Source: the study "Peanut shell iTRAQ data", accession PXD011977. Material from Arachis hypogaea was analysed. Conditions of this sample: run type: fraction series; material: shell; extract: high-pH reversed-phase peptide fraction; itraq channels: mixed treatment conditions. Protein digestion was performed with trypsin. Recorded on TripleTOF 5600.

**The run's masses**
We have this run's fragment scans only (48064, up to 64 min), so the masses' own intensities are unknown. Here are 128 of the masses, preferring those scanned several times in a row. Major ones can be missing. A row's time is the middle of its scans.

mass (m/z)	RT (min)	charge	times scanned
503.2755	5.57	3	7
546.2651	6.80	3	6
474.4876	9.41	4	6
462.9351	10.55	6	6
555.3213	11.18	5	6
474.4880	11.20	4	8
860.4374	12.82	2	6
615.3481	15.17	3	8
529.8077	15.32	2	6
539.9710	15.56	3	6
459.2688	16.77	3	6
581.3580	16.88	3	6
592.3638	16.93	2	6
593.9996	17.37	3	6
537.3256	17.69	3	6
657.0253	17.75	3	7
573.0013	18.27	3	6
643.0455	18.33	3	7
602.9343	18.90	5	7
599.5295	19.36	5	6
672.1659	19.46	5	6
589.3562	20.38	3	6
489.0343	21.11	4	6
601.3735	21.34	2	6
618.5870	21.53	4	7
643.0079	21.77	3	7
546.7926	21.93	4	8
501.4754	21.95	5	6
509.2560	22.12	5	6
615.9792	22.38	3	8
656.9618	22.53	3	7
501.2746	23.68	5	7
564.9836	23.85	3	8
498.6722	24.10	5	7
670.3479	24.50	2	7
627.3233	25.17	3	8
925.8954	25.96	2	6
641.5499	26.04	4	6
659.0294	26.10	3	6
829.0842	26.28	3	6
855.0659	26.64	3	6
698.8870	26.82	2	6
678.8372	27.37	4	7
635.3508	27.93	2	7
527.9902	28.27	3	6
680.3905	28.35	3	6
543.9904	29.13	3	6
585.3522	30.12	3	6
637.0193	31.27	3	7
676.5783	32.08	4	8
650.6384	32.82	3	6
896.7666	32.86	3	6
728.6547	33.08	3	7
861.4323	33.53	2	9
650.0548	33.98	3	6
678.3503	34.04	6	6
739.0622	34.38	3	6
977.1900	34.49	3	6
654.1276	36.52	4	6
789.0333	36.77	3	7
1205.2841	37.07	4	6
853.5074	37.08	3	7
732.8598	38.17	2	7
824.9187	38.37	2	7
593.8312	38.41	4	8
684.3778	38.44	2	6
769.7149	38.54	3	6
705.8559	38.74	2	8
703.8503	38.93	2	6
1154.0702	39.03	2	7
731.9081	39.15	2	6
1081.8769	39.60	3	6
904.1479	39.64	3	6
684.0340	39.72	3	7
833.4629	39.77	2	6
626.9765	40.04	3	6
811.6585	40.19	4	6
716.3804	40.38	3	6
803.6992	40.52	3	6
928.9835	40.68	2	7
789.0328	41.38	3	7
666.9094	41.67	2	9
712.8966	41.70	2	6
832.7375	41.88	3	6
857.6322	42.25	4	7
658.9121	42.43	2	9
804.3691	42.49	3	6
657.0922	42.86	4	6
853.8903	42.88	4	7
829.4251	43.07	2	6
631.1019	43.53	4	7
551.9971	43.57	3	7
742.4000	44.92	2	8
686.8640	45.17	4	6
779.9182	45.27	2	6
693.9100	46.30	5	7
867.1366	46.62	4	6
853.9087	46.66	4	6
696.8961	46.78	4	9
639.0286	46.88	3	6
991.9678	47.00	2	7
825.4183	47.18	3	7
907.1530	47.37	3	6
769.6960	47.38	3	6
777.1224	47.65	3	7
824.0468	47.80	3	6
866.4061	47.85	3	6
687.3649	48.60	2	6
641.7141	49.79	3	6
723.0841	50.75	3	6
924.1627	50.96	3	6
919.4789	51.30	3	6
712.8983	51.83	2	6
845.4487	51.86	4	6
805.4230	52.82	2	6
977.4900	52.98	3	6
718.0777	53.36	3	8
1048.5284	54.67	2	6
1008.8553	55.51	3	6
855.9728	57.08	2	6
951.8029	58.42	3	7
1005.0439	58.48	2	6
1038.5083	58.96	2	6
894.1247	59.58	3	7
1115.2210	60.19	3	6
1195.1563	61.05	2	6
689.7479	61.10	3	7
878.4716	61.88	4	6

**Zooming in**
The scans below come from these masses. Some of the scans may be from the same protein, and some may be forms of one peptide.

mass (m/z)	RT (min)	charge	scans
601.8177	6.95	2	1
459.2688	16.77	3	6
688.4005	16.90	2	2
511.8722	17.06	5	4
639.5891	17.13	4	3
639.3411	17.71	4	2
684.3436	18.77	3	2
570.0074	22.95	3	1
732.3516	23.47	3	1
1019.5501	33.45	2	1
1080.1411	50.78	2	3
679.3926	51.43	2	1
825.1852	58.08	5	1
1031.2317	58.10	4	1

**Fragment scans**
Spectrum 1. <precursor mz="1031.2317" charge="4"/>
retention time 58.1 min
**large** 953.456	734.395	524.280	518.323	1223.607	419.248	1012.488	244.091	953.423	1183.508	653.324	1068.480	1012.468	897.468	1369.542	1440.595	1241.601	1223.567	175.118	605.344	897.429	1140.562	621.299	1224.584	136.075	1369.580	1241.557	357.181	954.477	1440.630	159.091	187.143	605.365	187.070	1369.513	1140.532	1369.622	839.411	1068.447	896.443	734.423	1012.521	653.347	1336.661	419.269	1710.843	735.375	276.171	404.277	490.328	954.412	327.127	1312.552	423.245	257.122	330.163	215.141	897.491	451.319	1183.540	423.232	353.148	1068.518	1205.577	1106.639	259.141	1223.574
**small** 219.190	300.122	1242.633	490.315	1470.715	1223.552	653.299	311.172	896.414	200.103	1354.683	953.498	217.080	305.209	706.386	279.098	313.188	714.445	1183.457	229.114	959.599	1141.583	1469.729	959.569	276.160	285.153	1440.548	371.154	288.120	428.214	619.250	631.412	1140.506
Shortlist:
1. (itraq8)-NVSEYDQTIDQLAQGVADTTLDAGEDDGGWETFTR (99%)
Protein: XS domain-containing protein (Ahy_B02g058711, A0A445AFA0)
Identified fragments:
175.118 → y1
276.171 → y2
423.232 → y3
524.280 → y4
653.324 → y5
839.411 → y6
896.414 → y7
953.456 → y8
1068.480 → y9
1183.508 → y10
1312.552 → y11
1369.580 → y12
1440.595 → y13
419.248 → b1
518.323 → b2
605.365 → b3
734.395 → b4
897.468 → b5
1012.488 → b6
1140.562 → b7
1241.601 → b8
1354.683 → b9
1469.729 → b10
1710.843 → b12
259.141 → y2-17
1223.574 → b8-18
1224.584 → b8-17
1336.661 → b9-18
490.328 → a2
187.070 → int. AD
187.143 → int. TI-28
200.103 → int. AQ
215.141 → int. TI
279.098 → int. YD
288.120 → int. ADT
313.188 → int. QLA
357.181 → int. IDQ
428.214 → int. DQLA
136.075 → immonium Y
159.091 → immonium W

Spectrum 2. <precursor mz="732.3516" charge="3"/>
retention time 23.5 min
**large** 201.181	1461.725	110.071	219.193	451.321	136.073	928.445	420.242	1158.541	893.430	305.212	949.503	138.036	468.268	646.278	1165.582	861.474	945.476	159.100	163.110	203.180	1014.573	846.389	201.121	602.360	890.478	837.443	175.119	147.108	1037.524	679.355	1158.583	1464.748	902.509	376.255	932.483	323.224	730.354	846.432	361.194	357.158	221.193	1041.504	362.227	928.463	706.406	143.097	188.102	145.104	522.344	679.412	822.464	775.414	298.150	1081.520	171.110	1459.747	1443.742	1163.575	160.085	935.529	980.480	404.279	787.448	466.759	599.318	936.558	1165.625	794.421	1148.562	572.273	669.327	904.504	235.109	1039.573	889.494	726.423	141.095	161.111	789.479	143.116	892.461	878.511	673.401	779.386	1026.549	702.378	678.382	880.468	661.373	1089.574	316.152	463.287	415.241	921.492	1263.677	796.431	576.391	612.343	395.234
Shortlist:
1. (itraq8)-YMMYHQGC(cam)FAGGTVLR (99%)
Protein: Stilbene synthase 3 (P51069)
Identified fragments:
175.119 → y1
602.360 → y6
673.401 → y7
1037.524 → y10
1165.582 → y11
599.318 → b2
730.354 → b3
893.430 → b4
1158.541 → b6
1148.562 → y11-17
110.071 → immonium H
136.073 → immonium Y
305.212 → cleaved tag

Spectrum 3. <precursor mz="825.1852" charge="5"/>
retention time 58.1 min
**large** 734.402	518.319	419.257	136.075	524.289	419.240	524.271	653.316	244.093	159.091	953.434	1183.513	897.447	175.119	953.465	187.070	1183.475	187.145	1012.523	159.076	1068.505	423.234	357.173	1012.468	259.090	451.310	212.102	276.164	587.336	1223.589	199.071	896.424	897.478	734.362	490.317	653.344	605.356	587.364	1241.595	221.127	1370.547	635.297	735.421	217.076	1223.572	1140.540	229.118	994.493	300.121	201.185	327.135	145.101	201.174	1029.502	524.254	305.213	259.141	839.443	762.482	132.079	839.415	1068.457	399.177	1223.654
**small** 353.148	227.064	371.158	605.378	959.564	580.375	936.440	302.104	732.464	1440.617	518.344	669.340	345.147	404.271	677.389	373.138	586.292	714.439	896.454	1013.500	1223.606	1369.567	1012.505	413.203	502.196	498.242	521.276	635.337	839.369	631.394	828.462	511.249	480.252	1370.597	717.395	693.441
The same neutral mass as scan 1, in a different charge state and at about the same time. Shared peaks include scan 1's y5, y6, y7, y8, y9, y10, y12 and y13.
Shortlist:
1. (itraq8)-NVSEYDQTIDQLAQGVADTTLDAGEDDGGWETFTR (99%)
Protein: XS domain-containing protein (Ahy_B02g058711, A0A445AFA0)
Identified fragments:
175.119 → y1
276.164 → y2
423.234 → y3
524.289 → y4
653.316 → y5
839.415 → y6
896.424 → y7
953.434 → y8
1068.457 → y9
1183.513 → y10
1369.567 → y12
1440.617 → y13
419.257 → b1
518.319 → b2
605.356 → b3
734.402 → b4
897.447 → b5
1012.505 → b6
1140.540 → b7
1241.595 → b8
259.141 → y2-17
587.336 → b3-18
994.493 → b6-18
1223.589 → b8-18
159.076 → int. AD-28
187.070 → int. AD
229.118 → int. ID
244.093 → int. DQ
373.138 → int. DAGE
136.075 → immonium Y
159.091 → immonium W
305.213 → cleaved tag
1013.500 → b6 isotope

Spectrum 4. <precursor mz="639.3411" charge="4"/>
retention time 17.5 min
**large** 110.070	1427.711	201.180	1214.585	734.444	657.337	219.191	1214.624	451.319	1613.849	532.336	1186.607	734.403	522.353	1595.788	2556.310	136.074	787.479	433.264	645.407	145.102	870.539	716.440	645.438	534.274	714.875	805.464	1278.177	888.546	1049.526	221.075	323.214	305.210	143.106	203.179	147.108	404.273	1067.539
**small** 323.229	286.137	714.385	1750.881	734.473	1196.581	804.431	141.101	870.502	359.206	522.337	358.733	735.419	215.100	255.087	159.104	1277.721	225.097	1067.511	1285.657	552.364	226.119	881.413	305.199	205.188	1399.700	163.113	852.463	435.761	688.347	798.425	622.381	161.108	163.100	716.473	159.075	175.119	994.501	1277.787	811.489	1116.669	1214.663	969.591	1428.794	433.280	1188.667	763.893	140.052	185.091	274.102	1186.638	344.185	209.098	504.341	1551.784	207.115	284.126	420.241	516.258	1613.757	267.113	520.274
Shortlist:
1. (itraq8)-DREFAGSFVNVSHAPNAK(itraq8) (99%)
Protein: Tyrosinase copper-binding domain-containing protein (Ahy_B03g063277, A0A444ZWV1)
Identified fragments:
451.319 → y1
522.353 → y2
420.241 → b1
852.463 → b4
1067.539 → b7
534.274 → b7^2+
1214.624 → b8
657.337 → b9^2+
1427.711 → b10
763.893 → b11^2+
1613.849 → b12
1750.881 → b13
504.341 → y2-18
735.419 → y11-18^2+
688.347 → b3-17
344.185 → b3-18^2+
1049.526 → b7-18
1196.581 → b8-18
1595.788 → b12-18
798.425 → b12-18^2+
110.070 → immonium H
305.210 → cleaved tag

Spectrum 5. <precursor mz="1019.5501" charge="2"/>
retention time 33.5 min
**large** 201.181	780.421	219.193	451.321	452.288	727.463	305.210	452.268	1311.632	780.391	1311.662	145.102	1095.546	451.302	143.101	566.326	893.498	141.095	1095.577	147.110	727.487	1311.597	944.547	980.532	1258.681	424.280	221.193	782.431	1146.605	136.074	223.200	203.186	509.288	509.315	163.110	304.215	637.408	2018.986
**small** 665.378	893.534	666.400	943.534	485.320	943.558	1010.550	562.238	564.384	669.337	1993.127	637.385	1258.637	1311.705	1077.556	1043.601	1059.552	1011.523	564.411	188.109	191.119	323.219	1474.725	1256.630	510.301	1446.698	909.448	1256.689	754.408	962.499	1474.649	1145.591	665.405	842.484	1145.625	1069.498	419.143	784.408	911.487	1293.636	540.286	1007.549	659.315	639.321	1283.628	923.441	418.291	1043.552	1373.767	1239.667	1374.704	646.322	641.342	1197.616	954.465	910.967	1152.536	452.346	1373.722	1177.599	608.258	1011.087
Shortlist:
1. (itraq8)-FGGVDLSDTDYLK(itraq8) (99%)
Protein: Tyrosinase copper-binding domain-containing protein (Ahy_B03g063277, A0A444ZWV1)
Identified fragments:
451.321 → y1
564.411 → y2
727.463 → y3
842.484 → y4
943.534 → y5
1145.591 → y7
1258.681 → y8
1373.722 → y9
452.288 → b1
566.326 → b3
665.405 → b4
780.421 → b5
893.498 → b6
980.532 → b7
1095.577 → b8
1311.632 → b10
1474.725 → b11
1077.556 → b8-18
1293.636 → b10-18
424.280 → a1
1010.550 → precursor-18^2+
419.143 → int. SDTD
136.074 → immonium Y

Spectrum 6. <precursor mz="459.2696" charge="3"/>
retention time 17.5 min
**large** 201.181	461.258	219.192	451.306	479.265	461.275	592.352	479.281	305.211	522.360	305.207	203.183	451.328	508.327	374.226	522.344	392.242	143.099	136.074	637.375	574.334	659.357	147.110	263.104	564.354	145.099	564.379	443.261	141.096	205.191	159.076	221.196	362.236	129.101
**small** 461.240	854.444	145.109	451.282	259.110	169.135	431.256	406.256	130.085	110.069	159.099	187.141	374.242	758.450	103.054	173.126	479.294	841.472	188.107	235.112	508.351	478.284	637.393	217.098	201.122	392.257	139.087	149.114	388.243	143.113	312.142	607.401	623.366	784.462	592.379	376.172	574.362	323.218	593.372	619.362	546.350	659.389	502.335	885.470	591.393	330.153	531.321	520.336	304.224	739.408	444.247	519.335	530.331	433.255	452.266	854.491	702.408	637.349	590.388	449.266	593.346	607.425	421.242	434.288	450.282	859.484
Shortlist:
1. (itraq8)-SSLFDAK(itraq8) (45%)
2. (itraq8)-SSIFDAK(itraq8) (45%)
Mass alone cannot separate the I and L versions.
Protein: Tyrosinase copper-binding domain-containing protein (Ahy_B03g063277, A0A444ZWV1)
Identified fragments for the leading candidate:
451.306 → y1
522.360 → y2
637.375 → y3
784.462 → y4
449.266 → y5^2+
392.242 → b1
479.281 → b2
592.352 → b3
739.408 → b4
854.444 → b5
434.288 → y1-17
619.362 → y3-18
461.258 → b2-18
574.362 → b3-18
451.282 → a2
564.354 → a3
305.211 → cleaved tag

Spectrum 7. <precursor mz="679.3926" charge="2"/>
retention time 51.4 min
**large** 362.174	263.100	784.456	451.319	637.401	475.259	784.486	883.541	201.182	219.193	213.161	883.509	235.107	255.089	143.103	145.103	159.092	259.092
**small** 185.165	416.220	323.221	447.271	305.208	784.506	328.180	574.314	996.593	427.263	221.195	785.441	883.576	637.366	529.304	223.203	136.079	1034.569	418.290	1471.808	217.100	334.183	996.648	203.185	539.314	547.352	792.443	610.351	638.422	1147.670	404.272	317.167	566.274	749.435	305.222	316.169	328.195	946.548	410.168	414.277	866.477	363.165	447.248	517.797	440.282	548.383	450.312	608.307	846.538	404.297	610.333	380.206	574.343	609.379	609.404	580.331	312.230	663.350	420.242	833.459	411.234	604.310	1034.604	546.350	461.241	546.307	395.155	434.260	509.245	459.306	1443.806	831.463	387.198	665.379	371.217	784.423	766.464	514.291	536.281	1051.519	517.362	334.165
Shortlist:
1. FDVLVFWK(itraq8) (98%)
Protein: Tyrosinase copper-binding domain-containing protein (Ahy_B03g063277, A0A444ZWV1)
Identified fragments:
451.319 → y1
637.401 → y2
784.456 → y3
883.541 → y4
263.100 → b2
362.174 → b3
475.259 → b4
574.314 → b5
235.107 → a2
185.165 → int. VL-28
213.161 → int. VL
312.230 → int. VLV
546.307 → int. LVFW
159.092 → immonium W

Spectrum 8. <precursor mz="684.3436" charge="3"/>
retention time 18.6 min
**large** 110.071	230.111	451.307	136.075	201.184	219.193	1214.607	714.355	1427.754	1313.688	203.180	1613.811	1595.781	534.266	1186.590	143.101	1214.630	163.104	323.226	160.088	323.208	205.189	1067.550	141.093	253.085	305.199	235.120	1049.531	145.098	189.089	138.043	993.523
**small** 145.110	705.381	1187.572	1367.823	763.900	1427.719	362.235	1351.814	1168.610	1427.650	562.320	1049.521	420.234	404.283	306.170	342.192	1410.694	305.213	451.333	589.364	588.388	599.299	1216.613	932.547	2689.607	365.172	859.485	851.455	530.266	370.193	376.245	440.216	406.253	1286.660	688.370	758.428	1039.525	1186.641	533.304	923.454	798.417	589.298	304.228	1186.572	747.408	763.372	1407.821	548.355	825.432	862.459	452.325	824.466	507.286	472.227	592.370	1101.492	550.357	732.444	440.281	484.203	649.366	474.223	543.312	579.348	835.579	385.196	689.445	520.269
Relative to scan 4, this peptide measures about 503.33 Da lighter. Recurring here: scan 4's b1, b7, b7^2+, b8, b10 and b11^2+.
Shortlist:
1. (itraq8)-DREFAGSFVNVSHAPN (99%)
Protein: Tyrosinase copper-binding domain-containing protein (Ahy_B03g063277, A0A444ZWV1)
Identified fragments:
230.111 → y2
420.234 → b1
705.381 → b3
1067.550 → b7
534.266 → b7^2+
1214.607 → b8
1313.688 → b9
1427.719 → b10
714.355 → b10^2+
763.900 → b11^2+
1613.811 → b12
688.370 → b3-17
1049.531 → b7-18
599.299 → b8-17^2+
1410.694 → b10-17
1595.781 → b12-18
798.417 → b12-18^2+
548.355 → a2
110.071 → immonium H
305.213 → cleaved tag

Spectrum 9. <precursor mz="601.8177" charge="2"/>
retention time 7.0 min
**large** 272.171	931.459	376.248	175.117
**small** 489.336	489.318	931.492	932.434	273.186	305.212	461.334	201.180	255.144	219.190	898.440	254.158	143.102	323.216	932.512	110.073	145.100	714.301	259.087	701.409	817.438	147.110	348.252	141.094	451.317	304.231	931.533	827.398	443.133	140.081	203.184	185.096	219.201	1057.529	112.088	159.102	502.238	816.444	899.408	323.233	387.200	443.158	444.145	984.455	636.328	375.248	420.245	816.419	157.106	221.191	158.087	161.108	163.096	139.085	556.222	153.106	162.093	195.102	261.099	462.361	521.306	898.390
Shortlist:
1. (itraq8)-ALPDDDPR (98%)
Protein: Tyrosinase copper-binding domain-containing protein (Ahy_B03g063277, A0A444ZWV1)
Identified fragments:
175.117 → y1
272.171 → y2
387.200 → y3
714.301 → y6
827.398 → y7
376.248 → b1
489.336 → b2
701.409 → b4
816.444 → b5
931.459 → b6
254.158 → y2-18
255.144 → y2-17
348.252 → a1
461.334 → a2
112.088 → immonium R-17
305.212 → cleaved tag

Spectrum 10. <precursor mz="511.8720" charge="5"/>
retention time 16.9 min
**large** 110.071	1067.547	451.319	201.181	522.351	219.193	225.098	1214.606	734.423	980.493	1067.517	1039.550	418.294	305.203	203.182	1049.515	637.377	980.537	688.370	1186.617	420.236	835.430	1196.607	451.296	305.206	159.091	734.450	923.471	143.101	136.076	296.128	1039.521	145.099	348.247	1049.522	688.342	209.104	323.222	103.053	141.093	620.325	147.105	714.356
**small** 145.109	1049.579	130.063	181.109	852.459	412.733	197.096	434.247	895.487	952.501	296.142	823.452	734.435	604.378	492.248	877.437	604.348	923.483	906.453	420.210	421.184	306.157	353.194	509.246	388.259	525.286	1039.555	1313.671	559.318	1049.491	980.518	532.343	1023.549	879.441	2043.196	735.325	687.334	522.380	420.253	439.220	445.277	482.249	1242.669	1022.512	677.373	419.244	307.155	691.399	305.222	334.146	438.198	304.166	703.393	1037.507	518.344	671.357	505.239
Compared with scan 4, the neutral mass is about 0.99 Da heavier. Recurring here: that scan's b1, b4, b7, b8, y1 and y2.
Shortlist:
1. (itraq8)-DREFAGSFVNVSHAPN(deam)AK(itraq8) (99%)
Protein: Tyrosinase copper-binding domain-containing protein (Ahy_B03g063277, A0A444ZWV1)
Identified fragments:
451.319 → y1
522.351 → y2
637.377 → y3
734.435 → y4
1242.669 → y9
420.236 → b1
353.194 → b3^2+
852.459 → b4
923.483 → b5
980.518 → b6
1067.547 → b7
1214.606 → b8
1313.671 → b9
714.356 → b10^2+
559.318 → b2-17
688.370 → b3-17
835.430 → b4-17
906.453 → b5-17
482.249 → b6-17^2+
1049.522 → b7-18
1196.607 → b8-18
895.487 → a5
1039.550 → a7
1186.617 → a8
306.157 → int. HAP
421.184 → int. HAPN(deam)
110.071 → immonium H

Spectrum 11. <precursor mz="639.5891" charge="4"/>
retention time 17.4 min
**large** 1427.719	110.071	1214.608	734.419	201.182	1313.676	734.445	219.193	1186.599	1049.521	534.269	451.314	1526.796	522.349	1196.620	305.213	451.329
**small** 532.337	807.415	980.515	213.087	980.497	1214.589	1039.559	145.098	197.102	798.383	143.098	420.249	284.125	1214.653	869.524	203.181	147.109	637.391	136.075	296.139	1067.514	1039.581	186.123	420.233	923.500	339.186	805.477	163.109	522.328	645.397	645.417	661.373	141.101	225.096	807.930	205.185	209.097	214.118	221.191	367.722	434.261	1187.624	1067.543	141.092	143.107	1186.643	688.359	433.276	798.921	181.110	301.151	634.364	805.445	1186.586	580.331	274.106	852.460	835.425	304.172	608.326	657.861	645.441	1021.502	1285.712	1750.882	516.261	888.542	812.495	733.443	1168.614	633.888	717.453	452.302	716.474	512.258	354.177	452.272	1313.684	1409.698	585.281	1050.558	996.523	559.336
The same neutral mass as scan 10, in a different charge state. Recurring here: scan 10's b6, b7, b8, b9, y1, y2, y3 and y4.
Shortlist:
1. (itraq8)-DREFAGSFVNVSHAPN(deam)AK(itraq8) (98%)
Protein: Tyrosinase copper-binding domain-containing protein (Ahy_B03g063277, A0A444ZWV1)
Identified fragments:
451.314 → y1
522.349 → y2
637.391 → y3
734.445 → y4
367.722 → y4^2+
805.477 → y5
420.233 → b1
852.460 → b4
923.500 → b5
980.515 → b6
1067.543 → b7
534.269 → b7^2+
1214.608 → b8
1313.676 → b9
1427.719 → b10
1526.796 → b11
807.415 → b12^2+
1750.882 → b13
807.930 → y13-18^2+
688.359 → b3-17
835.425 → b4-17
1049.521 → b7-18
1196.620 → b8-18
1409.698 → b10-18
186.123 → int. VN-28
213.087 → int. PN(deam)
214.118 → int. VN
284.125 → int. APN(deam)
301.151 → int. NVS
110.071 → immonium H
305.213 → cleaved tag

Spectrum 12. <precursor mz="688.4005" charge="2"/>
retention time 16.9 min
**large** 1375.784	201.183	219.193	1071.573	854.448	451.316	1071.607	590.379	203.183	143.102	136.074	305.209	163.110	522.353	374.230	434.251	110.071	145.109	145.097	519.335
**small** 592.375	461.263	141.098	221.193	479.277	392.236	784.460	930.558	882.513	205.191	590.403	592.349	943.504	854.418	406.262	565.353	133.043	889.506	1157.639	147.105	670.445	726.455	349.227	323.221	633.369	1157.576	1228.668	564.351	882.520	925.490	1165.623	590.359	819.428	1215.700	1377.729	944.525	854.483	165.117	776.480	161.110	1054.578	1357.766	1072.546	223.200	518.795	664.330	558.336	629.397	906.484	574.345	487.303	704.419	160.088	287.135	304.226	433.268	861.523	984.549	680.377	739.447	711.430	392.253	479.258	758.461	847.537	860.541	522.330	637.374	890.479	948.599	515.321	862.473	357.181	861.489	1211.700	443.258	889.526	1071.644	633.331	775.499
Shortlist:
1. (itraq8)-SSLFDAK(itraq8) (45%)
2. (itraq8)-SSIFDAK(itraq8) (45%)
Mass alone cannot separate the I and L versions.
Protein: Tyrosinase copper-binding domain-containing protein (Ahy_B03g063277, A0A444ZWV1)
Identified fragments for the leading candidate:
451.316 → y1
522.353 → y2
637.374 → y3
784.460 → y4
984.549 → y6
392.236 → b1
479.277 → b2
592.349 → b3
854.448 → b5
925.490 → b6
461.263 → b2-18
574.345 → b3-18
305.209 → cleaved tag

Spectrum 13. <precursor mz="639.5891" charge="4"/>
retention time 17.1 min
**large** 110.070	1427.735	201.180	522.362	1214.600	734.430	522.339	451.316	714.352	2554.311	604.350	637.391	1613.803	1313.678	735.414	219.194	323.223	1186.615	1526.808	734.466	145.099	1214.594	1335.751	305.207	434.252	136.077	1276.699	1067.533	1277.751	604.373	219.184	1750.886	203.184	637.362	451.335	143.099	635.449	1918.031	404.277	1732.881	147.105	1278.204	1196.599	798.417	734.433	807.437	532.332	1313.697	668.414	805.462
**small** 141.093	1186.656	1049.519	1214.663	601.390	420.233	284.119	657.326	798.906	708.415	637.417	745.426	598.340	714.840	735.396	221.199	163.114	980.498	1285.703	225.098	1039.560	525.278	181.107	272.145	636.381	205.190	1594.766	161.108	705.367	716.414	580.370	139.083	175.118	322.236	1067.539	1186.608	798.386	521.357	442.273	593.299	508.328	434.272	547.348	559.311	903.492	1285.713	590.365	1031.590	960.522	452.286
Same precursor as scan 11 and at about the same time. The peaks in common include that scan's b10, b11, b13, y1, y2, y3, y4 and y5.
Shortlist:
1. (itraq8)-DREFAGSFVNVSHAPN(deam)AK(itraq8) (99%)
Protein: Tyrosinase copper-binding domain-containing protein (Ahy_B03g063277, A0A444ZWV1)
Identified fragments:
451.316 → y1
522.362 → y2
637.391 → y3
734.433 → y4
805.462 → y5
420.233 → b1
980.498 → b6
1067.539 → b7
1214.600 → b8
1313.678 → b9
1427.735 → b10
714.352 → b10^2+
1526.808 → b11
1613.803 → b12
1750.886 → b13
559.311 → b2-17
1049.519 → b7-18
525.278 → b7-18^2+
1196.599 → b8-18
705.367 → b10-18^2+
798.417 → b12-18^2+
798.906 → b12-17^2+
1732.881 → b13-18
1186.615 → a8
110.070 → immonium H

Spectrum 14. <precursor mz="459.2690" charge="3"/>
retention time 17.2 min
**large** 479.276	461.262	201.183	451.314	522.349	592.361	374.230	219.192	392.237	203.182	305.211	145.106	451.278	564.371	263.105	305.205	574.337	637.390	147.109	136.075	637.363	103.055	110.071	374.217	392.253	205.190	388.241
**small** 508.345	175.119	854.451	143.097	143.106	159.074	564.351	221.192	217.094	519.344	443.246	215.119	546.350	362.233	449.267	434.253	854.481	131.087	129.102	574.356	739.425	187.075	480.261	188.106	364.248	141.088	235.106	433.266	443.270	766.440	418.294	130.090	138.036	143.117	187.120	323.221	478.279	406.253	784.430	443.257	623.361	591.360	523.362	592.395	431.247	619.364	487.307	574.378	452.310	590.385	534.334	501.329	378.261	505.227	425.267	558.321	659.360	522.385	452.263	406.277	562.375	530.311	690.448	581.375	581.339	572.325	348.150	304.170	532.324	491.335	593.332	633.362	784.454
Shortlist:
1. (itraq8)-SSLFDAK(itraq8) (50%)
2. (itraq8)-SSIFDAK(itraq8) (50%)
Mass alone cannot separate the I and L versions.
Protein: Tyrosinase copper-binding domain-containing protein (Ahy_B03g063277, A0A444ZWV1)
Identified fragments for the leading candidate:
451.314 → y1
522.349 → y2
637.390 → y3
784.454 → y4
449.267 → y5^2+
392.237 → b1
479.276 → b2
592.361 → b3
739.425 → b4
854.451 → b5
619.364 → y3-18
766.440 → y4-18
461.262 → b2-18
574.356 → b3-18
364.248 → a1
451.278 → a2
564.371 → a3
305.211 → cleaved tag

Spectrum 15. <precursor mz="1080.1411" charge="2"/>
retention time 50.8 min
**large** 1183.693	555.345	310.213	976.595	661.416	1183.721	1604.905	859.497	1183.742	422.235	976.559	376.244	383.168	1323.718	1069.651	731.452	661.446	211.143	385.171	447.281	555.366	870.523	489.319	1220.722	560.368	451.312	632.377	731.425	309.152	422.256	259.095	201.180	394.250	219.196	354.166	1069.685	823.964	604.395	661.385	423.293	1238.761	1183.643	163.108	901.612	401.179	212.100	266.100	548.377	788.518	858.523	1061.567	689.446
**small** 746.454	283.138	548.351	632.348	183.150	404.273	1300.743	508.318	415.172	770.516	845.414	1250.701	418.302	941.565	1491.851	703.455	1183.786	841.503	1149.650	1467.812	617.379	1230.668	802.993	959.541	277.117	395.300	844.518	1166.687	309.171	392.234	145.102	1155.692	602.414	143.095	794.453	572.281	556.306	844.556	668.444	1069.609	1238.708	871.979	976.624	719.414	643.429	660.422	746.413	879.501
Shortlist:
1. (itraq8)-AALTPTPLNPPNLPLVLN (99%)
Protein: Tyrosinase copper-binding domain-containing protein (Ahy_B03g063277, A0A444ZWV1)
Identified fragments:
555.345 → y5
668.444 → y6
976.595 → y9
1300.743 → y12
376.244 → b1
447.281 → b2
560.368 → b3
661.416 → b4
859.497 → b6
1069.651 → b8
1183.693 → b9
1491.851 → b12
1604.905 → b13
959.541 → y9-17
841.503 → b6-18
1166.687 → b9-17
1155.692 → a9
309.152 → int. NPP
310.213 → int. PLV
422.235 → int. PLNP
423.293 → int. LPLV
632.377 → int. PPNLPL

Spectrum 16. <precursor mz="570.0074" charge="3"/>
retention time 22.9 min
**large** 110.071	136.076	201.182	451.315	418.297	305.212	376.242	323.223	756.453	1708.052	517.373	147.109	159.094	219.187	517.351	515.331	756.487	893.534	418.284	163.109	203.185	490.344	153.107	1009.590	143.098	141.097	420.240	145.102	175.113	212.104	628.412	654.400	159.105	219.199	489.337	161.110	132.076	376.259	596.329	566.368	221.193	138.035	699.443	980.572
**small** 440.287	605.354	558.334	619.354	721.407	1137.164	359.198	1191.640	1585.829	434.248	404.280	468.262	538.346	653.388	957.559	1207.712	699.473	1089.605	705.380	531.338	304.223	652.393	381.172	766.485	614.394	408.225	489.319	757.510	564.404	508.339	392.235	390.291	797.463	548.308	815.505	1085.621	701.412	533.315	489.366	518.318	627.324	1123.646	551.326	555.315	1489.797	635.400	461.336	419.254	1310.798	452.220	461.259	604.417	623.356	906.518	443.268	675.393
Shortlist:
1. (itraq8)-LVPNSHGAIGGLLR (99%)
Protein: a variant or close relative of Stilbene synthase 3 (P51069)
Identified fragments:
515.331 → y5
628.412 → y6
699.443 → y7
756.487 → y8
893.534 → y9
980.572 → y10
1191.640 → y12
596.329 → y12^2+
418.297 → b1
517.373 → b2
815.505 → b5
1009.590 → b7
468.262 → b6-17^2+
489.366 → a2
110.071 → immonium H
305.212 → cleaved tag

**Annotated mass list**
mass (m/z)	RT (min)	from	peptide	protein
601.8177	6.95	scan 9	(itraq8)-ALPDDDPR	Tyrosinase copper-binding domain-containing protein (A0A444ZWV1)
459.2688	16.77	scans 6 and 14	(itraq8)-SSLFDAK(itraq8) (I or L uncertain)	Tyrosinase copper-binding domain-containing protein (A0A444ZWV1)
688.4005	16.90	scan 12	(itraq8)-SSLFDAK(itraq8) (I or L uncertain)	Tyrosinase copper-binding domain-containing protein (A0A444ZWV1)
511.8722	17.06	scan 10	(itraq8)-DREFAGSFVNVSHAPN(deam)AK(itraq8)	Tyrosinase copper-binding domain-containing protein (A0A444ZWV1)
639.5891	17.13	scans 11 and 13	(itraq8)-DREFAGSFVNVSHAPN(deam)AK(itraq8)	Tyrosinase copper-binding domain-containing protein (A0A444ZWV1)
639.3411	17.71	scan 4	(itraq8)-DREFAGSFVNVSHAPNAK(itraq8)	Tyrosinase copper-binding domain-containing protein (A0A444ZWV1)
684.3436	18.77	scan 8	(itraq8)-DREFAGSFVNVSHAPN	Tyrosinase copper-binding domain-containing protein (A0A444ZWV1)
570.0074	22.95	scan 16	(itraq8)-LVPNSHGAIGGLLR	a variant or close relative of Stilbene synthase 3 (P51069)
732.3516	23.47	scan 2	(itraq8)-YMMYHQGC(cam)FAGGTVLR	Stilbene synthase 3 (P51069)
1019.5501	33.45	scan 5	(itraq8)-FGGVDLSDTDYLK(itraq8)	Tyrosinase copper-binding domain-containing protein (A0A444ZWV1)
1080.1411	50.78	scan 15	(itraq8)-AALTPTPLNPPNLPLVLN	Tyrosinase copper-binding domain-containing protein (A0A444ZWV1)
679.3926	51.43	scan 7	FDVLVFWK(itraq8)	Tyrosinase copper-binding domain-containing protein (A0A444ZWV1)
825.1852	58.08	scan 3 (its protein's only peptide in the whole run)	(itraq8)-NVSEYDQTIDQLAQGVADTTLDAGEDDGGWETFTR	XS domain-containing protein (A0A445AFA0) (rests on one peptide)
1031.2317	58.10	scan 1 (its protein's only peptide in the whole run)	(itraq8)-NVSEYDQTIDQLAQGVADTTLDAGEDDGGWETFTR	XS domain-containing protein (A0A445AFA0) (rests on one peptide)

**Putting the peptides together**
- Scans 2 and 16: 2 peptides of Stilbene synthase 3 (P51069) or of its close relatives.
- Scans 4, 5, 6, 7, 8, 9, 10, 11, 12, 13, 14 and 15: 7 peptides of Tyrosinase copper-binding domain-containing protein (Ahy_B03g063277, A0A444ZWV1). These scans cover residues 157-164, 247-253, 369-381, 433-450, 490-497 and 507-524 of its 578 residues.